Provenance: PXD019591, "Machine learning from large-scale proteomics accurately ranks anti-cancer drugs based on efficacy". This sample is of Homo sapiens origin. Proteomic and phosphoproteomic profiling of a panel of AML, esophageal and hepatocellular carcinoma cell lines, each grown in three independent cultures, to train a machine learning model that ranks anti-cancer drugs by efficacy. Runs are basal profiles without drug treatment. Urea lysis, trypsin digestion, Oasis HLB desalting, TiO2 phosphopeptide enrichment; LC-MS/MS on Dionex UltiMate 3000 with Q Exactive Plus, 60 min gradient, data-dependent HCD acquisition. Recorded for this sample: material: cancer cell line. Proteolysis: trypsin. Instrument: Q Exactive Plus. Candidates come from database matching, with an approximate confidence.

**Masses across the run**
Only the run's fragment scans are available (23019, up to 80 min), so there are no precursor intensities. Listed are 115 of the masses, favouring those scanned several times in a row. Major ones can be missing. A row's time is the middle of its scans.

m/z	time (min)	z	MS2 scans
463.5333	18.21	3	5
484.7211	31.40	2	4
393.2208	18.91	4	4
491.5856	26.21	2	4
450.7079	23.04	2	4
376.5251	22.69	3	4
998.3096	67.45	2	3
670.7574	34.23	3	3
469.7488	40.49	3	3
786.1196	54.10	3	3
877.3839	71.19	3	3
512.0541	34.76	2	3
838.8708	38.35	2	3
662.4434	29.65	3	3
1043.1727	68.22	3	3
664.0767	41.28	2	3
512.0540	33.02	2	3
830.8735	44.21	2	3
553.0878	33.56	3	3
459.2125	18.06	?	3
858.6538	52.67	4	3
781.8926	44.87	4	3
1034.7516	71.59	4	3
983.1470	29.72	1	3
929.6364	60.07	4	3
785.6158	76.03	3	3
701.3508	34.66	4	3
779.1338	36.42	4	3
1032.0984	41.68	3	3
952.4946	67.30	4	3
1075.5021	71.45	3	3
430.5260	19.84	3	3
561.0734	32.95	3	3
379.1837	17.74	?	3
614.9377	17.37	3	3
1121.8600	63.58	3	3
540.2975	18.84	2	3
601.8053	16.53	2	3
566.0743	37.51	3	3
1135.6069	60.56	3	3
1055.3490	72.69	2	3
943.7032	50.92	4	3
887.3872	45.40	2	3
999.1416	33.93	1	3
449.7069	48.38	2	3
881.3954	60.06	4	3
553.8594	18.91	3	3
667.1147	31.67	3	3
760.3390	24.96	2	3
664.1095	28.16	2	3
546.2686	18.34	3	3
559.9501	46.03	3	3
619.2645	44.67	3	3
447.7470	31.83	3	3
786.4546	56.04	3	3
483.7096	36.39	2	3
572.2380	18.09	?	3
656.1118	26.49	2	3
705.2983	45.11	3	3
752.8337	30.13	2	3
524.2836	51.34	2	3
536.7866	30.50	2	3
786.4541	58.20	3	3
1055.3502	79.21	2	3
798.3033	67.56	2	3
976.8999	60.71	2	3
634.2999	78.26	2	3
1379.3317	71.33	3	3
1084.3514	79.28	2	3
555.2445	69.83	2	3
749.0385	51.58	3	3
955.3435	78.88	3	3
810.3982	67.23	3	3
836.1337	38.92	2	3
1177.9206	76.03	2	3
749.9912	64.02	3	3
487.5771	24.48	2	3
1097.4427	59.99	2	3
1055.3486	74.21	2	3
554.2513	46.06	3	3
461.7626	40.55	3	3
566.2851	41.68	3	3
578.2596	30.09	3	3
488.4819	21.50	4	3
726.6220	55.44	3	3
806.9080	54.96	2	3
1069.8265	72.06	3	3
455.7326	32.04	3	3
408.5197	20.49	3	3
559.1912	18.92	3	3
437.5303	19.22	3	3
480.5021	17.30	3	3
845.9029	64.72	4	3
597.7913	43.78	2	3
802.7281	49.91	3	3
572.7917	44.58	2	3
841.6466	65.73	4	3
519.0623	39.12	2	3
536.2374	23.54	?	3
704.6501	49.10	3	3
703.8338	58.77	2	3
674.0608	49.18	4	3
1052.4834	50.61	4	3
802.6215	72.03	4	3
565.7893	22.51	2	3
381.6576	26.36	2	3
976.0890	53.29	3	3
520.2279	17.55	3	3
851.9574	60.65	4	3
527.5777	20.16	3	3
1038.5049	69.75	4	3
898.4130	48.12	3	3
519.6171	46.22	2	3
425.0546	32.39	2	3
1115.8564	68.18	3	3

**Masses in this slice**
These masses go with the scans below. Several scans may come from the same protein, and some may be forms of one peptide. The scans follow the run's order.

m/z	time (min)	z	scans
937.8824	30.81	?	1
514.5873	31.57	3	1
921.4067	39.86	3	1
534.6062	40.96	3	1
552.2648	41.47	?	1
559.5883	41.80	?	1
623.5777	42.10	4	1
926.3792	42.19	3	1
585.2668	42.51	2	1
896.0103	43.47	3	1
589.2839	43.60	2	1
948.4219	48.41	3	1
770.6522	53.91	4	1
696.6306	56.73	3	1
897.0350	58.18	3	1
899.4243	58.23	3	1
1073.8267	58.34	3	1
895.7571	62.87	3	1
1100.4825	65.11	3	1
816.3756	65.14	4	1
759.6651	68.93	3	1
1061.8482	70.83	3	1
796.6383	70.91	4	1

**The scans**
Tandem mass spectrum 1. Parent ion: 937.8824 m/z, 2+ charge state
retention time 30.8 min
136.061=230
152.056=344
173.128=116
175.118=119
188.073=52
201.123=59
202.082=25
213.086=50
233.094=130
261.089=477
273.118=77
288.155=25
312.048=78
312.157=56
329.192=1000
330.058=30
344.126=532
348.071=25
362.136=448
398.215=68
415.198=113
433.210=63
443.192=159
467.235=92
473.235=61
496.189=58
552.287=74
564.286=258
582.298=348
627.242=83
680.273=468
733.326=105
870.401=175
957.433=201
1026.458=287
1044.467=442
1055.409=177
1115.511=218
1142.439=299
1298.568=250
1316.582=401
Annotated peaks:
175.118,y1 +R
329.192,y3 +PG
496.189,y4 +S[+79.9663]
680.273,y6 +PS
1055.409,y10
1142.439,y11 +S
261.089,b2 +ME
362.136,b3 +T
398.215,y4-98
582.298,y6-98
870.401,y9-98
957.433,y10-98
1044.467,y11-98
1115.511,y12-98
1316.582,y14-98
344.126,b3-18
443.192,b4-18
233.094,a2
173.128,internal-TV-28
201.123,internal-TV
202.082,internal-SN
273.118,internal-SNA
288.155,internal-TVS
First choice: METVSNASSSSNPSS[+79.9663]PGR (secure, 99%)

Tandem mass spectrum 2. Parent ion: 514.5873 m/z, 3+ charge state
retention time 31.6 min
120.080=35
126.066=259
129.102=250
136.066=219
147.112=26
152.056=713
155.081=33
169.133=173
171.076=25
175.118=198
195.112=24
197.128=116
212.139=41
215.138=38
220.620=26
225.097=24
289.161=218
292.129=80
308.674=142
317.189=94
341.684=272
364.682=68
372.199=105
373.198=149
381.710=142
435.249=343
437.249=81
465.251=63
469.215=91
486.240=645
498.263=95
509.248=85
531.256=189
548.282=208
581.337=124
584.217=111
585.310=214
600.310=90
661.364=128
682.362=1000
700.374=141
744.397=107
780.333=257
Annotated peaks:
175.118,y1 +R
584.217,y4 +NQS[+79.9663]
780.333,y6 +PV
548.282,b4
661.364,b5 +I
381.710,b6(2+) +T
372.199,y3-98
486.240,y4-98
585.310,y5-98
682.362,y6-98
341.684,y6-98(2+)
531.256,b4-17
744.397,b6-18
373.198,b6-17(2+)
169.133,internal-PV-28
197.128,internal-PV
215.138,internal-IT
292.129,internal-YQ
First choice: KYQQITPVNQS[+79.9663]R (secure, 99%)

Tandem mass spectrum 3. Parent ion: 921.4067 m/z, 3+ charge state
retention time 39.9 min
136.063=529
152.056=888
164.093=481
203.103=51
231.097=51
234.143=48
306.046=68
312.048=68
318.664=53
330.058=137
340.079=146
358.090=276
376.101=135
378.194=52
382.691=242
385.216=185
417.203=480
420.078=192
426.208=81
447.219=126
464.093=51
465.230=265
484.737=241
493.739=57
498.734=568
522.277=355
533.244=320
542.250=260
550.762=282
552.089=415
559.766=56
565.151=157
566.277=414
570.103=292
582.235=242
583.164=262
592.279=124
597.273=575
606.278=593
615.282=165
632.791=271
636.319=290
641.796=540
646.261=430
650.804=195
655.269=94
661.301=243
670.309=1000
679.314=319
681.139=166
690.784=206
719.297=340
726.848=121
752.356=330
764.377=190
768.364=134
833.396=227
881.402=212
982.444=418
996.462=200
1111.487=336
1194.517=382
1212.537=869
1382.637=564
Annotated peaks:
234.143,y2 +SK
378.194,y4 +GS
465.230,y5 +S
566.277,y6 +T
752.356,y7 +W
881.402,y8 +E
982.444,y9 +T
1111.487,y10 +E
1212.537,y11 +T
1382.637,y13 +GI
385.216,b3 +RVE
522.277,b4 +H
636.319,b5 +N
318.664,b5(2+)
764.377,b6 +Q
382.691,b6(2+)
655.269,b10(2+)
690.784,b11(2+) +A
719.297,b12(2+) +G
447.219,y5-18
1194.517,y11-18
833.396,b7-98
417.203,b7-98(2+)
996.462,b8-98
498.734,b8-98(2+)
542.250,b9-98(2+)
582.235,b9-18(2+)
606.278,b10-98(2+)
646.261,b10-18(2+)
641.796,b11-98(2+)
670.309,b12-98(2+)
726.848,b13-98(2+)
203.103,internal-TE-28
231.097,internal-TE
First choice: RVEHNQS[+79.9663]YSQAGITETEWTSGSSK (probable, 95%)

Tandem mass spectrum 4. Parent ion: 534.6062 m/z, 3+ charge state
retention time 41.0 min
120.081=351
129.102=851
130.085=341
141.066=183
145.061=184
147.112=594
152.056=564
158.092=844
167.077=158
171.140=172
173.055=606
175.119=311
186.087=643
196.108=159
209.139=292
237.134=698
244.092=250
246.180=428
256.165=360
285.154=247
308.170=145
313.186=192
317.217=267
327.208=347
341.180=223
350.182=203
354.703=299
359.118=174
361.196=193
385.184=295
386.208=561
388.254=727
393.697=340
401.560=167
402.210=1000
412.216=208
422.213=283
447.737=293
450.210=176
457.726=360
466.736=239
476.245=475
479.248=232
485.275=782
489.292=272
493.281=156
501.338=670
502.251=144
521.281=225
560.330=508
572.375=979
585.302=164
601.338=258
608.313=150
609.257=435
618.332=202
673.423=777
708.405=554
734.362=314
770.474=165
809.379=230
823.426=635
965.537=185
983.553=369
Annotated peaks:
147.112,y1 +K
246.180,y2 +V
317.217,y3 +A
388.254,y4 +A
501.338,y5 +L
572.375,y6 +A
673.423,y7 +T
770.474,y8 +P
186.087,b2 +NA
285.154,b3 +V
422.213,b4 +H
521.281,b5 +V
608.313,b6 +S
129.102,y1-18
130.085,y1-17
983.553,y11-98
734.362,b8-98
466.736,b10-98(2+)
502.251,b11-98(2+)
158.092,a2
256.165,internal-ALA
308.170,internal-AVH
First choice: NAVHVSGS[+79.9663]PTALAAVK (probable, 95%)

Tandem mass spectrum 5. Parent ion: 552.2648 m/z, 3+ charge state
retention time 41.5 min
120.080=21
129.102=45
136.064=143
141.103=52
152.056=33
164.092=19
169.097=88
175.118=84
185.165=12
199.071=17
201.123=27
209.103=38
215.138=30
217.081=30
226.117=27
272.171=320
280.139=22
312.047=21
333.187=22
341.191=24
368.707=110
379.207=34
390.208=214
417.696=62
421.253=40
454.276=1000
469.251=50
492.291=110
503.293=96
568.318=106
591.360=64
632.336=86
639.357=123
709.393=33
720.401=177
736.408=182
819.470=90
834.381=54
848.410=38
Annotated peaks:
175.118,y1 +R
333.187,y3 +SA
390.208,y4 +G
503.293,y5 +L
632.336,y6 +E
848.410,y8 +SE
709.393,b8-98
First choice: KLNS[+79.9663]GGGLSEELGSAR (favoured, 80%) or KLNSGGGLS[+79.9663]EELGSAR (outside chance, 10%)
These differ only in where the modification sits.

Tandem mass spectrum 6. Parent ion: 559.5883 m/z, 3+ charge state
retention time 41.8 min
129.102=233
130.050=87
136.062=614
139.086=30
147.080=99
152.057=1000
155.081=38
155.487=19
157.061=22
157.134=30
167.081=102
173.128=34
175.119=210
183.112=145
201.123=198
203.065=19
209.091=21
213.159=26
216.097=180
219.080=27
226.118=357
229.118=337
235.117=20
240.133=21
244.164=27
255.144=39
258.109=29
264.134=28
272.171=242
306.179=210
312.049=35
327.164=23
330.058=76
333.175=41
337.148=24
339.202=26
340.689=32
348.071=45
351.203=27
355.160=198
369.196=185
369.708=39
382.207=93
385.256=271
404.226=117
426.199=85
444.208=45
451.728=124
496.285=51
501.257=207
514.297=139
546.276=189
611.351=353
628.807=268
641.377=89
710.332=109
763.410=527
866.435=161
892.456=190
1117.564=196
Annotated peaks:
175.119,y1 +R
272.171,y2 +P
385.256,y3 +L
514.297,y4 +E
611.351,y5 +P
306.179,y5(2+)
229.118,b2 +LD
444.208,b4 +SQ
255.144,y2-17
496.285,y4-18
340.689,y6-98(2+)
426.199,b4-18
201.123,a2
337.148,internal-PQE-18
355.160,internal-PQE
First choice: LDSQPQETS[+79.9663]PELPR (probable, 90%) or LDSQPQET[+79.9663]SPELPR (outside chance, 10%)
These differ only in where the modification sits.

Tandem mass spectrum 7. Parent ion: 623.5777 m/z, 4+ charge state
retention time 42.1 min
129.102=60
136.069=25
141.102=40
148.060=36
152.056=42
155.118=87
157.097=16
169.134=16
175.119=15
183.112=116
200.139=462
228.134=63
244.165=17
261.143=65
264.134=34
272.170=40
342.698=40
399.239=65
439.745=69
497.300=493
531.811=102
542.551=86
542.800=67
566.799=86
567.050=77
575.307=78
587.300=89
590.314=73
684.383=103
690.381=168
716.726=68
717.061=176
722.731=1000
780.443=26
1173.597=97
Annotated peaks:
175.119,y1 +R
272.170,y2 +P
684.383,y6
342.698,y6(2+)
399.239,y7(2+) +L
497.300,y9(2+) +PV
566.799,y20(4+)
228.134,b2 +NL
780.443,y7-17
531.811,y10-98(2+)
200.139,a2
567.050,y20(4+) iso1
First choice: NLPSSHLRPITDS[+79.9663]PVLGAQRPR (probable, 85%)

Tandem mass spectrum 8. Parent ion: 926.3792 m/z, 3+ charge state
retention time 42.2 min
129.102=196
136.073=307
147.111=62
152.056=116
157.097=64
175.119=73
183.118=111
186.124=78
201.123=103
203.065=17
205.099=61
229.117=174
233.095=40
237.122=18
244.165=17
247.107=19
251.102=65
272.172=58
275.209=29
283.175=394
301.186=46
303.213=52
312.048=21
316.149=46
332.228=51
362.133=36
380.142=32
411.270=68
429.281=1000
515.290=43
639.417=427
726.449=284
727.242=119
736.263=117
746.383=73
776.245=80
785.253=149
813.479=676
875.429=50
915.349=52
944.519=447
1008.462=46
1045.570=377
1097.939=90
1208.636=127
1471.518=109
Annotated peaks:
147.111,y1 +K
275.209,y2 +K
332.228,y3 +G
429.281,y4 +P
639.417,y6 +PL
726.449,y7 +S
813.479,y8 +S
944.519,y9 +M
1045.570,y10 +T
1208.636,y11 +Y
229.117,b2 +LD
316.149,b3 +S
915.349,b8
785.253,b13(2+)
129.102,y1-18
411.270,y4-18
1471.518,b13-98
736.263,b13-98(2+)
776.245,b13-18(2+)
201.123,a2
186.124,internal-GK
203.065,internal-DS
205.099,internal-TM-28
233.095,internal-TM
283.175,internal-PGK
362.133,internal-DYT-18
380.142,internal-DYT
136.073,imm. Y
First choice: LDSSEMDHS[+79.9663]ENEDYTMSSPLPGKK (probable, 85%) or LDSS[+79.9663]EMDHSENEDYTMSSPLPGKK (outside chance, 10%)
These differ only in where the modification sits.

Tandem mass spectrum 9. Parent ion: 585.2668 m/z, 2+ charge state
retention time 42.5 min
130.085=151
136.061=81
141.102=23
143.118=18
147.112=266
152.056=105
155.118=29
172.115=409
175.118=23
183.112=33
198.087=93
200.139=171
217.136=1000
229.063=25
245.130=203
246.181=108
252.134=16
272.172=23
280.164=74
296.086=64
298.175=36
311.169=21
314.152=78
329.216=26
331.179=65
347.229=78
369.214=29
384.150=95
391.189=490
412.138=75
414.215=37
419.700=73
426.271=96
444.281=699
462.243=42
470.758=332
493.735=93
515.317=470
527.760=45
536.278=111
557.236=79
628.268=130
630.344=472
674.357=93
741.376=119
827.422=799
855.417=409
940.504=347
Annotated peaks:
147.112,y1 +K
246.181,y2 +V
347.229,y3 +T
444.281,y4 +P
515.317,y5 +A
630.344,y6 +D
245.130,b2 +ML
130.085,y1-17
329.216,y3-18
426.271,y4-18
741.376,y7-17
827.422,y8-98
414.215,y8-98(2+)
940.504,y9-98
470.758,y9-98(2+)
314.152,b3-98
557.236,b5-98
628.268,b6-98
217.136,a2
536.278,parent-98(2+)
280.164,internal-PTV-18
298.175,internal-PTV
369.214,internal-APTV
First choice: MLS[+79.9663]QDAPTVK (secure, 99%)

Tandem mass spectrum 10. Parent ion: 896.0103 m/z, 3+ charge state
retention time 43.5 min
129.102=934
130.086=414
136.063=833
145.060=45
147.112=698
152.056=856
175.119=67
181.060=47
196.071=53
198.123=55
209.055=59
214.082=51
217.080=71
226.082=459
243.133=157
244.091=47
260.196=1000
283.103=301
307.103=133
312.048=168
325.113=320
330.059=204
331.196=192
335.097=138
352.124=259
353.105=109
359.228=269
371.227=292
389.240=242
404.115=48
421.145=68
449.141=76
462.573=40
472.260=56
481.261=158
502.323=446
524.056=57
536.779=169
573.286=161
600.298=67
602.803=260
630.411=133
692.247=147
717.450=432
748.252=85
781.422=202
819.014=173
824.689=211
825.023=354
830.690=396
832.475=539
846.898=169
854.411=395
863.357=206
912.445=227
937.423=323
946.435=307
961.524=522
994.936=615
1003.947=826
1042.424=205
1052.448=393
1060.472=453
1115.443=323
Annotated peaks:
147.112,y1 +K
260.196,y2 +L
389.240,y3 +E
502.323,y4 +I
630.411,y5 +K
717.450,y6 +S
359.228,y6(2+)
832.475,y7 +D
961.524,y8 +E
481.261,y8(2+)
602.803,y10(2+) +NE
226.082,b2 +[-17.0265]-QN
283.103,b3 +G
129.102,y1-18
130.086,y1-17
371.227,y3-18
472.260,y8-18(2+)
536.779,y9-18(2+)
854.411,y14-98(2+)
209.055,b2-17
352.124,b4-98
863.357,parent-98(3+)
243.133,internal-IE
244.091,internal-NE
First choice: [-17.0265]-QNGS[+79.9663]NDSDRYS[+79.9663]DNEEDSKIELK (uncertain, 50%) or [-17.0265]-QNGSNDS[+79.9663]DRYS[+79.9663]DNEEDSKIELK (outside chance, 20%) or [-17.0265]-QNGS[+79.9663]NDS[+79.9663]DRYSDNEEDSKIELK (outside chance, 10%) or [-17.0265]-QNGS[+79.9663]NDSDRY[+79.9663]SDNEEDSKIELK (outside chance, 5%)
These differ only in where the modification sits.

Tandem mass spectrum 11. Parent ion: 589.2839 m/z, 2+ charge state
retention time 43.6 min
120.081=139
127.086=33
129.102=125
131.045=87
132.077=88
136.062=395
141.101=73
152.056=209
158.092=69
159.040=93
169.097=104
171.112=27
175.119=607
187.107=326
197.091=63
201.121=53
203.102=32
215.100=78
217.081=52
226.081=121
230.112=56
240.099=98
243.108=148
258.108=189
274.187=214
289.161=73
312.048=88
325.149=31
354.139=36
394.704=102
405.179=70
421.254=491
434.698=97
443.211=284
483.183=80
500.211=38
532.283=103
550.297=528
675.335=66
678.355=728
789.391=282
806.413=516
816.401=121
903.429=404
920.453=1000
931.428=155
Annotated peaks:
175.119,y1 +R
274.187,y2 +V
421.254,y3 +F
550.297,y4 +E
678.355,y5 +Q
806.413,y6 +Q
920.453,y7 +N
159.040,b1 +[+43.0058]-D
258.108,b2 +V
500.211,b4 +NQ
158.092,y1-17
532.283,y4-18
789.391,y6-17
394.704,y6-18(2+)
903.429,y7-17
240.099,b2-18
354.139,b3-18
483.183,b4-17
131.045,a1
230.112,a2
243.108,internal-NQ
120.081,imm. F
First choice: [+43.0058]-DVNQQEFVR (probable, 85%)

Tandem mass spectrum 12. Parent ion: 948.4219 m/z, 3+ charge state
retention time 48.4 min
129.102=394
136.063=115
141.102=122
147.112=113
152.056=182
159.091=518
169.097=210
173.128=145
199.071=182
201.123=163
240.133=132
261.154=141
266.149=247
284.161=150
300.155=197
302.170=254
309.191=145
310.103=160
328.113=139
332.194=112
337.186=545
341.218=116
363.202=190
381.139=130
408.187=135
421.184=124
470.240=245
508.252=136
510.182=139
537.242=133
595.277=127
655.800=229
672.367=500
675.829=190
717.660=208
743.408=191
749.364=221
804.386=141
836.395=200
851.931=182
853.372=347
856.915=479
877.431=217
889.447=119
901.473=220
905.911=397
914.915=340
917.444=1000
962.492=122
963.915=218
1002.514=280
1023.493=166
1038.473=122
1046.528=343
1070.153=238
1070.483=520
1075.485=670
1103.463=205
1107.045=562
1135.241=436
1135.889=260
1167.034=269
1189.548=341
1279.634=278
Annotated peaks:
147.112,y1 +K
261.154,y3 +GG
421.184,y4 +C[+57.0215]
749.364,y8
836.395,y9 +S
1046.528,y11 +PL
655.800,y13(2+) +PS[+79.9663]
963.915,y19(2+)
537.242,b6
917.444,b10
1279.634,b14
129.102,y1-18
914.915,y19-98(2+)
889.447,a10
266.149,internal-PPA
284.161,internal-SPV
363.202,internal-PPPA
First choice: GGPTSHPSPVPPPASS[+79.9663]PS[+79.9663]PLSGSALC[+57.0215]GGK (favoured, 65%) or GGPTSHPSPVPPPAS[+79.9663]SPS[+79.9663]PLSGSALC[+57.0215]GGK (outside chance, 15%) or GGPTSHPSPVPPPAS[+79.9663]S[+79.9663]PSPLSGSALC[+57.0215]GGK (outside chance, 5%)
These differ only in where the modification sits.

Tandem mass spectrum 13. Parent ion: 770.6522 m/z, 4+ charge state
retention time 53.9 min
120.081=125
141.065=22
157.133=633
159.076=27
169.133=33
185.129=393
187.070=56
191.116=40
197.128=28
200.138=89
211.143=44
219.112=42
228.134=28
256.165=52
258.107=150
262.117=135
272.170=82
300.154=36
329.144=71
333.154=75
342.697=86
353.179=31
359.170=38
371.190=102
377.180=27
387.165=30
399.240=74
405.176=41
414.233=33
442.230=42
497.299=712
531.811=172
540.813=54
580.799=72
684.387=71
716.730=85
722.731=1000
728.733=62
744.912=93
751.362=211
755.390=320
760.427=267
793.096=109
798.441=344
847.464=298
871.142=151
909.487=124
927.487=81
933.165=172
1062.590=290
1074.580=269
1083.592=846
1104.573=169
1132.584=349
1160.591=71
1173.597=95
Relative to scan 7, this peptide measures about 588.30 Da heavier. Recurring here: scan 7's y2, y6, y6(2+), y7(2+) and y9(2+).
Annotated peaks:
272.170,y2 +PR
684.387,y6
342.697,y6(2+)
399.240,y7(2+) +L
497.299,y9(2+) +PV
1160.591,y10 +S[+79.9663]
580.799,y10(2+)
1132.584,y20(2+)
755.390,y20(3+)
185.129,b2 +AI
256.165,b3 +A
371.190,b4 +D
442.230,b5 +A
531.811,y10-98(2+)
744.912,y14-98(2+)
1083.592,y20-98(2+)
353.179,b4-18
157.133,a2
414.233,a5
159.076,internal-AD-28
169.133,internal-PV-28
187.070,internal-AD
191.116,internal-AF-28
197.128,internal-PV
200.138,internal-NL-28
211.143,internal-LP
219.112,internal-AF
228.134,internal-NL
258.107,internal-ADA
262.117,internal-FN
300.154,internal-IAD
333.154,internal-AFN
405.176,internal-ADAF
120.081,imm. F
First choice: AIADAFNLPSSHLRPITDS[+79.9663]PVLGAQRPR (probable, 90%)

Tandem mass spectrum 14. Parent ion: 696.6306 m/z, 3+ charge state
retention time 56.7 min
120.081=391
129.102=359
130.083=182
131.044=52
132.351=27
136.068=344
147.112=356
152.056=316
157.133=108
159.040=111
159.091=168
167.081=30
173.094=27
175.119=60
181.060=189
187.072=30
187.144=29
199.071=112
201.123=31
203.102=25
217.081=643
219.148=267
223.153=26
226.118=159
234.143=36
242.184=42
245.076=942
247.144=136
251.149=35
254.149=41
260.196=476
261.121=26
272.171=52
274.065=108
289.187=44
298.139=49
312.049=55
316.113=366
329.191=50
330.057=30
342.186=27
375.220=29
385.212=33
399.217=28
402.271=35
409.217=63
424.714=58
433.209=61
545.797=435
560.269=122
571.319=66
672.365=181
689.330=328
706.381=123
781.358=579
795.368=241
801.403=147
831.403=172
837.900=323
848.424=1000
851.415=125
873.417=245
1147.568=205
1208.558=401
Annotated peaks:
147.112,y1 +K
260.196,y2 +L
375.220,y3 +D
706.381,y6 +FPS
545.797,y9(2+) +LRD
689.330,y12(2+) +GDD
245.076,b2 +DE
316.113,b3 +A
129.102,y1-18
242.184,y2-18
781.358,y14-98(2+)
837.900,y15-98(2+)
873.417,y16-98(2+)
217.081,a2
120.081,imm. F
First choice: DEALS[+79.9663]DGDDLRDFPSDLK (secure, 99%)

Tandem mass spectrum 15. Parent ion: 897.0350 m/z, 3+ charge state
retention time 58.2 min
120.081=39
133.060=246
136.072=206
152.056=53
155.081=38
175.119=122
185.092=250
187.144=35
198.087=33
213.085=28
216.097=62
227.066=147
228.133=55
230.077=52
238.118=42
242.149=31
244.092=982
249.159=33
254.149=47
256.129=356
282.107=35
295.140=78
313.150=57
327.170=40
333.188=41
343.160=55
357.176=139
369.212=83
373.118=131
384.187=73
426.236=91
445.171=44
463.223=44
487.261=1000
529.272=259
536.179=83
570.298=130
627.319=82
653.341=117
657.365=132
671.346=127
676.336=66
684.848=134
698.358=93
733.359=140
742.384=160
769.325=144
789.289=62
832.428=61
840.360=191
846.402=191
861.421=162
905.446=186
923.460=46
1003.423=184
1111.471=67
Annotated peaks:
175.119,y1 +R
333.188,y3 +GT
487.261,y5 +PG
769.325,y7 +TT[+79.9663]
840.360,y8 +A
1003.423,y9 +Y
244.092,b2 +DQ
357.176,b3 +L
570.298,y6-98
671.346,y7-98
742.384,y8-98
905.446,y9-98
227.066,b2-17
216.097,a2
155.081,internal-PG
185.092,internal-PD-28
213.085,internal-PD
242.149,internal-QL
313.150,internal-PGGT
373.118,internal-PDC[+57.0215]
426.236,internal-PGGTL
536.179,internal-PDC[+57.0215]Y
First choice: DQLPDC[+57.0215]YSTT[+79.9663]PGGTLYATT[+79.9663]PGGTR (uncertain, 50%) or DQLPDC[+57.0215]YS[+79.9663]TTPGGTLYATT[+79.9663]PGGTR (outside chance, 10%) or DQLPDC[+57.0215]YST[+79.9663]TPGGTLYATT[+79.9663]PGGTR (outside chance, 10%) or DQLPDC[+57.0215]YSTTPGGT[+79.9663]LYATT[+79.9663]PGGTR (outside chance, 5%)
These differ only in where the modification sits.

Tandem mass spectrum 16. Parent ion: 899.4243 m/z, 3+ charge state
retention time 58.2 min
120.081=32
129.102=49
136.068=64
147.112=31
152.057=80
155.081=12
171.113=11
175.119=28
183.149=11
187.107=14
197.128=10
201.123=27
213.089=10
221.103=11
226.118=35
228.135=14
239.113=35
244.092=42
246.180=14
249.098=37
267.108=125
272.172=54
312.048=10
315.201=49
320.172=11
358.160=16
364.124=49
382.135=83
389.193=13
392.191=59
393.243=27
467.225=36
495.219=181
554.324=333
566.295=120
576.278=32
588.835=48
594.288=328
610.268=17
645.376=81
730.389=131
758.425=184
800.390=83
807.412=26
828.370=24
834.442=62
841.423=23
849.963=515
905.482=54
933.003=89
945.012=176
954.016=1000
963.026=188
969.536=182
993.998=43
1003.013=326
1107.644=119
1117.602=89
Annotated peaks:
175.119,y1 +R
272.172,y2 +P
393.243,y6(2+)
1107.644,y9 +PPQ
554.324,y9(2+)
807.412,y13(2+)
267.108,b2 +HE
382.135,b3 +D
495.219,b4 +L
594.288,b5 +V
588.835,y10-98(2+)
645.376,y11-98(2+)
758.425,y13-98(2+)
1003.013,y18-98(2+)
249.098,b2-18
364.124,b3-18
576.278,b5-18
841.423,b8-18
239.113,a2
467.225,a4
566.295,a5
226.118,internal-PAG
358.160,internal-EDL
120.081,imm. F
First choice: HEDLVPPAGS[+79.9663]PELS[+79.9663]PPQPLFRPR (secure, 99%)

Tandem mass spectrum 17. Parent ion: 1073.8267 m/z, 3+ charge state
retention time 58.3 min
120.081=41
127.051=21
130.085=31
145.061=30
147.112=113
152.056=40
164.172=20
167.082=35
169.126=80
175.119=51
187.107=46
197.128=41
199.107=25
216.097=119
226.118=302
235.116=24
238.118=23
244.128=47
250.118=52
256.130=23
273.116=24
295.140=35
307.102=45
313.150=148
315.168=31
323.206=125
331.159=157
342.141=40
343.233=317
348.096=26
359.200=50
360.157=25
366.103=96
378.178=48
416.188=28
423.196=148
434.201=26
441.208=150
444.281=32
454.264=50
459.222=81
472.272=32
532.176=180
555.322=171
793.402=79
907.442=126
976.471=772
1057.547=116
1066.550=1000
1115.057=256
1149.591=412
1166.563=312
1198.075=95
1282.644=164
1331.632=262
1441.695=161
Annotated peaks:
147.112,y1 +K
343.233,y3 +PV
472.272,y4 +E
793.402,y7 +SSF
907.442,y8 +N
1166.563,y11 +TSA
1441.695,y13 +FQ
1066.550,y20(2+)
145.061,b2 +GS
244.128,b3 +V
331.159,b4 +S
459.222,b5 +Q
130.085,y1-17
454.264,y4-18
1057.547,y20-18(2+)
1149.591,y22-98(2+)
127.051,b2-18
226.118,b3-18
313.150,b4-18
441.208,b5-18
187.107,internal-SV
197.128,internal-PV
199.107,internal-PT
216.097,internal-SQ
238.118,internal-PTG-18
256.130,internal-PTG
273.116,internal-SAN
323.206,internal-PPK
348.096,internal-PST[+79.9663]-18
366.103,internal-PST[+79.9663]
120.081,imm. F
First choice: GSVSQPST[+79.9663]PS[+79.9663]PPKPTGIFQTSANSSFEPVK (favoured, 75%) or GSVSQPS[+79.9663]TPS[+79.9663]PPKPTGIFQTSANSSFEPVK (outside chance, 5%)
These differ only in where the modification sits.

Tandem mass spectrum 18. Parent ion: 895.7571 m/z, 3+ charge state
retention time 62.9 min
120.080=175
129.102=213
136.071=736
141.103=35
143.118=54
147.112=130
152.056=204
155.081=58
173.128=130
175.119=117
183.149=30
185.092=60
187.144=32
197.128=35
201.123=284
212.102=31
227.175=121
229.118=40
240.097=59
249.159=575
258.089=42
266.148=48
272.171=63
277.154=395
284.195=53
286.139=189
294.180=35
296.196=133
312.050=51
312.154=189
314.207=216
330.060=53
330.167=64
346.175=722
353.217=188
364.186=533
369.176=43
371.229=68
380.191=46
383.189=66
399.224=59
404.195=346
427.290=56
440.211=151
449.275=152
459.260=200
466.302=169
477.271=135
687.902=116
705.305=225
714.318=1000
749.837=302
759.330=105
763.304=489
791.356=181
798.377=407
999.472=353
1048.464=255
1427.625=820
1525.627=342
Annotated peaks:
147.112,y1 +K
404.195,y3 +PC[+57.0215]
763.304,y13(2+)
1048.464,y19(2+)
277.154,b2 +LY
364.186,b3 +S
477.271,b4 +L
129.102,y1-18
1427.625,y13-98
714.318,y13-98(2+)
749.837,y14-98(2+)
999.472,y19-98(2+)
346.175,b3-18
459.260,b4-18
249.159,a2
449.275,a4
173.128,internal-SL-28
185.092,internal-PS
201.123,internal-SL
227.175,internal-LL
229.118,internal-ID
258.089,internal-PC[+57.0215]
284.195,internal-LLG
286.139,internal-GID
296.196,internal-SLL-18
312.154,internal-DLT-18
314.207,internal-SLL
330.167,internal-DLT
371.229,internal-SLLG
399.224,internal-LGID
First choice: LYSLLGIDLTAPSNNSSPRDS[+79.9663]PC[+57.0215]K (uncertain, 50%) or LYSLLGIDLTAPSNNSS[+79.9663]PRDSPC[+57.0215]K (outside chance, 25%) or LYSLLGIDLTAPSNNS[+79.9663]SPRDSPC[+57.0215]K (outside chance, 10%)
These differ only in where the modification sits.

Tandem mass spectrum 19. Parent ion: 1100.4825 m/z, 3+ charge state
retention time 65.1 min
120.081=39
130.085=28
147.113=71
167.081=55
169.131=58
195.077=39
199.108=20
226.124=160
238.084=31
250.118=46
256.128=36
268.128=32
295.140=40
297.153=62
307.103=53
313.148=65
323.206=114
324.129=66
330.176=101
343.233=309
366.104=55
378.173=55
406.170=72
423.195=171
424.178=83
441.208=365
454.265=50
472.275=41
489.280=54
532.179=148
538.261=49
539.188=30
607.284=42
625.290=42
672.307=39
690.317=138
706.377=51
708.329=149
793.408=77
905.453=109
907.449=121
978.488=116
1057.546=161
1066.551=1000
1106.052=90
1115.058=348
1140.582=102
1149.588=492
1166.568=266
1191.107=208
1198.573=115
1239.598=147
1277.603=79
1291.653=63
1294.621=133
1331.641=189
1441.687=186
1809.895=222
Annotated peaks:
147.113,y1 +K
343.233,y3 +PV
472.275,y4 +E
706.377,y6 +SF
793.408,y7 +S
907.449,y8 +N
978.488,y9 +A
1166.568,y11 +TS
1294.621,y12 +Q
1441.687,y13 +F
1809.895,y17
905.453,y17(2+)
1066.551,y20(2+) +PPK
1198.573,y22(2+) +PS[+79.9663]
539.188,b5
130.085,y1-17
454.265,y4-18
1277.603,y12-17
1057.546,y20-18(2+)
1149.588,y22-98(2+)
313.148,b4-98
441.208,b5-98
538.261,b6-98
625.290,b7-98
199.108,internal-PT
256.128,internal-PTG
323.206,internal-PPK
366.104,internal-PST[+79.9663]
120.081,imm. F
First choice: GSVS[+79.9663]QPST[+79.9663]PS[+79.9663]PPKPTGIFQTSANSSFEPVK (uncertain, 50%) or GS[+79.9663]VSQPST[+79.9663]PS[+79.9663]PPKPTGIFQTSANSSFEPVK (outside chance, 30%) or GSVS[+79.9663]QPS[+79.9663]TPS[+79.9663]PPKPTGIFQTSANSSFEPVK (outside chance, 5%) or GS[+79.9663]VSQPS[+79.9663]TPS[+79.9663]PPKPTGIFQTSANSSFEPVK (outside chance, 5%)
These differ only in where the modification sits.

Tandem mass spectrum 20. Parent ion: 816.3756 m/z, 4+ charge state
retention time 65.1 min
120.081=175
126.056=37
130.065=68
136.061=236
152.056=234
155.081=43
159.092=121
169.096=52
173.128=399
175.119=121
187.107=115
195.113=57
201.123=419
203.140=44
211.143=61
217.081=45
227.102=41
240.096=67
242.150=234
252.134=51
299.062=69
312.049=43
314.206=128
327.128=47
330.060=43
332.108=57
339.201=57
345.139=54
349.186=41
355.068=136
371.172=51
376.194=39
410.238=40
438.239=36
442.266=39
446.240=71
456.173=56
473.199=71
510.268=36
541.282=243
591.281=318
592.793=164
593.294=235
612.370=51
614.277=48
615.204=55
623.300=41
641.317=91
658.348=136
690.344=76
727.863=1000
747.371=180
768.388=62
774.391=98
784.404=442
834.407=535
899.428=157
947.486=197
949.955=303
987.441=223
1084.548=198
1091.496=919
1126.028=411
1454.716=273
Annotated peaks:
175.119,y1 +R
376.194,y3 +SN
591.281,y6 +GSA
690.344,y7 +V
747.371,y8 +G
834.407,y9 +S
947.486,y10 +L
1084.548,y11 +H
1454.716,y14 +PLC[+57.0215]
727.863,y14(2+)
784.404,y15(2+) +L
899.428,y17(2+) +DD
949.955,y18(2+) +T
201.123,b2 +SL
314.206,b3 +L
442.266,b4 +Q
658.348,b6 +SE
614.277,y12-17(2+)
1126.028,y21-98(2+)
641.317,b6-17
768.388,b7-18
173.128,a2
211.143,internal-LP
217.081,internal-SE
242.150,internal-LQ
327.128,internal-QSE-18
332.108,internal-TDD
345.139,internal-QSE
371.172,internal-PLC[+57.0215]
473.199,internal-QSEQ
159.092,imm. W
First choice: SLLQSEQQPS[+79.9663]WTDDLPLC[+57.0215]HLSGVGSASNR (probable, 95%)

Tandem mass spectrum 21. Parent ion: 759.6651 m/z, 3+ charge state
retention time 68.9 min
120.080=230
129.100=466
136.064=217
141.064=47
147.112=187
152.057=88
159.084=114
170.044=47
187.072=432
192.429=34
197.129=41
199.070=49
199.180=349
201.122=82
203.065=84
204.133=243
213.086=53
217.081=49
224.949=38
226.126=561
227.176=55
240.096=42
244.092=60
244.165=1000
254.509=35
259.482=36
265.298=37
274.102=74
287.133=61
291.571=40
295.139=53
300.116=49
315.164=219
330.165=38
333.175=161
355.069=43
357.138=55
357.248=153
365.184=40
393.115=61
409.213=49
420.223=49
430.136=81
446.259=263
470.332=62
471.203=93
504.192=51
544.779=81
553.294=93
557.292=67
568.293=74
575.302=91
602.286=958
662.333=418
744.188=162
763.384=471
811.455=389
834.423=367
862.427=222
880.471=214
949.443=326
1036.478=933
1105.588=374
Annotated peaks:
147.112,y1 +K
204.133,y2 +G
333.175,y3 +E
446.259,y4 +L
575.302,y5 +E
662.333,y6 +S
763.384,y7 +T
834.423,y8 +A
949.443,y9 +D
1036.478,y10 +S
227.176,b2 +II
557.292,b5 +SEN
129.100,y1-18
315.164,y3-18
602.286,y12-17(2+)
199.180,a2
187.072,internal-DA
199.070,internal-SE-18
201.122,internal-IS
203.065,internal-SD
217.081,internal-SE
244.092,internal-EN
274.102,internal-SDA
330.165,internal-ISE
First choice: IISENSMDS[+79.9663]AISDATSELEGK (uncertain, 45%) or IISENS[+79.9663]MDSAISDATSELEGK (outside chance, 30%) or IIS[+79.9663]ENSMDSAISDATSELEGK (outside chance, 25%)
These differ only in where the modification sits.

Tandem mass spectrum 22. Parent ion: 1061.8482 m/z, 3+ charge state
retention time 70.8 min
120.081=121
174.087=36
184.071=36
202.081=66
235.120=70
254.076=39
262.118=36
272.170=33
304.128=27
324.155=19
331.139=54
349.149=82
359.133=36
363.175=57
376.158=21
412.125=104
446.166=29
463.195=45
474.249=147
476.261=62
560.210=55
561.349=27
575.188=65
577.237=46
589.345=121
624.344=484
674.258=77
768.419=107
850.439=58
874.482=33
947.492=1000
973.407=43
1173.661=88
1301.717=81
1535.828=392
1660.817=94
Annotated peaks:
624.344,y6
850.439,y8 +PE
947.492,y9 +P
474.249,y9(2+)
1173.661,y11 +LL
1301.717,y12 +Q
1535.828,y14 +PH
768.419,y14(2+)
202.081,b2 +NS
349.149,b3 +F
463.195,b4 +N
577.237,b5 +N
184.071,b2-18
331.139,b3-18
446.166,b4-17
560.210,b5-17
174.087,a2
235.120,internal-PH
262.118,internal-FN
324.155,internal-PPE
363.175,internal-PHQ
376.158,internal-FNN
412.125,internal-PAY[+79.9663]
476.261,internal-PHQL
575.188,internal-PAY[+79.9663]Y
589.345,internal-PHQLL
674.258,internal-PAY[+79.9663]YV
120.081,imm. F
First choice: NSFNNPAY[+79.9663]YVLEGVPHQLLPPEPPSPAR (uncertain, 45%) or NSFNNPAYY[+79.9663]VLEGVPHQLLPPEPPSPAR (uncertain, 45%)
These differ only in where the modification sits.

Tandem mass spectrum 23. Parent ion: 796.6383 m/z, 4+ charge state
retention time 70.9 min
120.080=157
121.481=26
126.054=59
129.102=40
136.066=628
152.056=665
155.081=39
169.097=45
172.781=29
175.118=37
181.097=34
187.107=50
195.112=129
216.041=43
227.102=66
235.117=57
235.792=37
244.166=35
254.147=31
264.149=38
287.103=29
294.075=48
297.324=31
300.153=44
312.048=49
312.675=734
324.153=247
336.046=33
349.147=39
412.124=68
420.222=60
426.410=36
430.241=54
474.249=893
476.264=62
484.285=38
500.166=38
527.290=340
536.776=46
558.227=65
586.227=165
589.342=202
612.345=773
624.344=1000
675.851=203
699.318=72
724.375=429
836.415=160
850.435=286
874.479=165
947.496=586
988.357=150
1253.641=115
Annotated peaks:
175.118,y1 +R
430.241,y4 +SPA
527.290,y5 +P
264.149,y5(2+)
624.344,y6 +P
312.675,y6(2+)
850.435,y8 +PE
947.496,y9 +P
474.249,y9(2+)
349.147,b3 +NSF
988.357,b8
169.097,internal-PA
195.112,internal-PP
227.102,internal-PE
235.117,internal-PH
254.147,internal-GVP
300.153,internal-LEG
324.153,internal-PPE
412.124,internal-PAY[+79.9663]
589.342,internal-PHQLL
120.080,imm. F
216.041,imm. Y(ph)
First choice: NSFNNPAY[+79.9663]YVLEGVPHQLLPPEPPSPAR (uncertain, 60%) or NSFNNPAYY[+79.9663]VLEGVPHQLLPPEPPSPAR (outside chance, 20%) or NS[+79.9663]FNNPAYYVLEGVPHQLLPPEPPSPAR (outside chance, 10%)
These differ only in where the modification sits.

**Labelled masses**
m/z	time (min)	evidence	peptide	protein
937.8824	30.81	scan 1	METVSNASSSSNPSS[+79.9663]PGR	PDS5B
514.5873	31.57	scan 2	KYQQITPVNQS[+79.9663]R	MAP3K20
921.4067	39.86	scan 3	RVEHNQS[+79.9663]YSQAGITETEWTSGSSK	TMPO
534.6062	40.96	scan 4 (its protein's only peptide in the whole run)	NAVHVSGS[+79.9663]PTALAAVK	QRICH1 (rests on one peptide)
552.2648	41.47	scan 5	KLNS[+79.9663]GGGLSEELGSAR (site uncertain)	EHMT2
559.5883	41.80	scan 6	LDSQPQETS[+79.9663]PELPR (site uncertain)	TRAFD1
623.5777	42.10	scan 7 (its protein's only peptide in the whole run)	NLPSSHLRPITDS[+79.9663]PVLGAQRPR	MAT2B (rests on one peptide)
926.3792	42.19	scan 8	LDSSEMDHS[+79.9663]ENEDYTMSSPLPGKK (site uncertain)	PDS5B
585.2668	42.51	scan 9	MLS[+79.9663]QDAPTVK	NBN
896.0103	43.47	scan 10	[-17.0265]-QNGS[+79.9663]NDSDRYS[+79.9663]DNEEDSKIELK (site uncertain)	TMPO
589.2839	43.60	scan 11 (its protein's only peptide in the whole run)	[+43.0058]-DVNQQEFVR	RPS19 (rests on one peptide)
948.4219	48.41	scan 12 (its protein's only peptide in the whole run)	GGPTSHPSPVPPPASS[+79.9663]PS[+79.9663]PLSGSALC[+57.0215]GGK (site uncertain)	TAF6 (rests on one peptide)
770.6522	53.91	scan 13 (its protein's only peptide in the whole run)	AIADAFNLPSSHLRPITDS[+79.9663]PVLGAQRPR	MAT2B (rests on one peptide)
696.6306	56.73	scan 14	DEALS[+79.9663]DGDDLRDFPSDLK	XPC
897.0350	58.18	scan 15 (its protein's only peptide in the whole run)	DQLPDC[+57.0215]YSTT[+79.9663]PGGTLYATT[+79.9663]PGGTR (site uncertain)	EIF4EBP3 (rests on one peptide)
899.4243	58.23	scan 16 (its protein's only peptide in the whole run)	HEDLVPPAGS[+79.9663]PELS[+79.9663]PPQPLFRPR	SETD1B (rests on one peptide)
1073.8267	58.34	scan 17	GSVSQPST[+79.9663]PS[+79.9663]PPKPTGIFQTSANSSFEPVK (site uncertain)	SEC16A
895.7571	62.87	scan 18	LYSLLGIDLTAPSNNSSPRDS[+79.9663]PC[+57.0215]K (site uncertain)	SBNO1
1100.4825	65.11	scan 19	GSVS[+79.9663]QPST[+79.9663]PS[+79.9663]PPKPTGIFQTSANSSFEPVK (site uncertain)	SEC16A
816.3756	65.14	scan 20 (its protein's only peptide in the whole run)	SLLQSEQQPS[+79.9663]WTDDLPLC[+57.0215]HLSGVGSASNR	TAB1 (rests on one peptide)
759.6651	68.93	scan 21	IISENSMDS[+79.9663]AISDATSELEGK (site uncertain)	SETD2
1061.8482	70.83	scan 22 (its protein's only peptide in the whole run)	NSFNNPAY[+79.9663]YVLEGVPHQLLPPEPPSPAR (site uncertain)	INPPL1 (rests on one peptide)
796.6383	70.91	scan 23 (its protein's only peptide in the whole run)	NSFNNPAY[+79.9663]YVLEGVPHQLLPPEPPSPAR (site uncertain)	INPPL1 (rests on one peptide)

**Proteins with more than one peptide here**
- Scans 1 and 8: 2 peptides of Sister chromatid cohesion protein PDS5 homolog B (PDS5B, Q9NTI5). These scans cover residues 1152-1169 and 1174-1197 of its 1447 residues.
- Scans 3 and 10: 2 peptides of Lamina-associated polypeptide 2, isoforms beta/gamma (TMPO, P42167). These scans cover residues 174-195 and 216-239 of its 454 residues.
- Scans 7 and 13: 2 peptides of Methionine adenosyltransferase 2 subunit beta (MAT2B, Q9NZL9). These scans cover residues 264-291 of its 334 residues.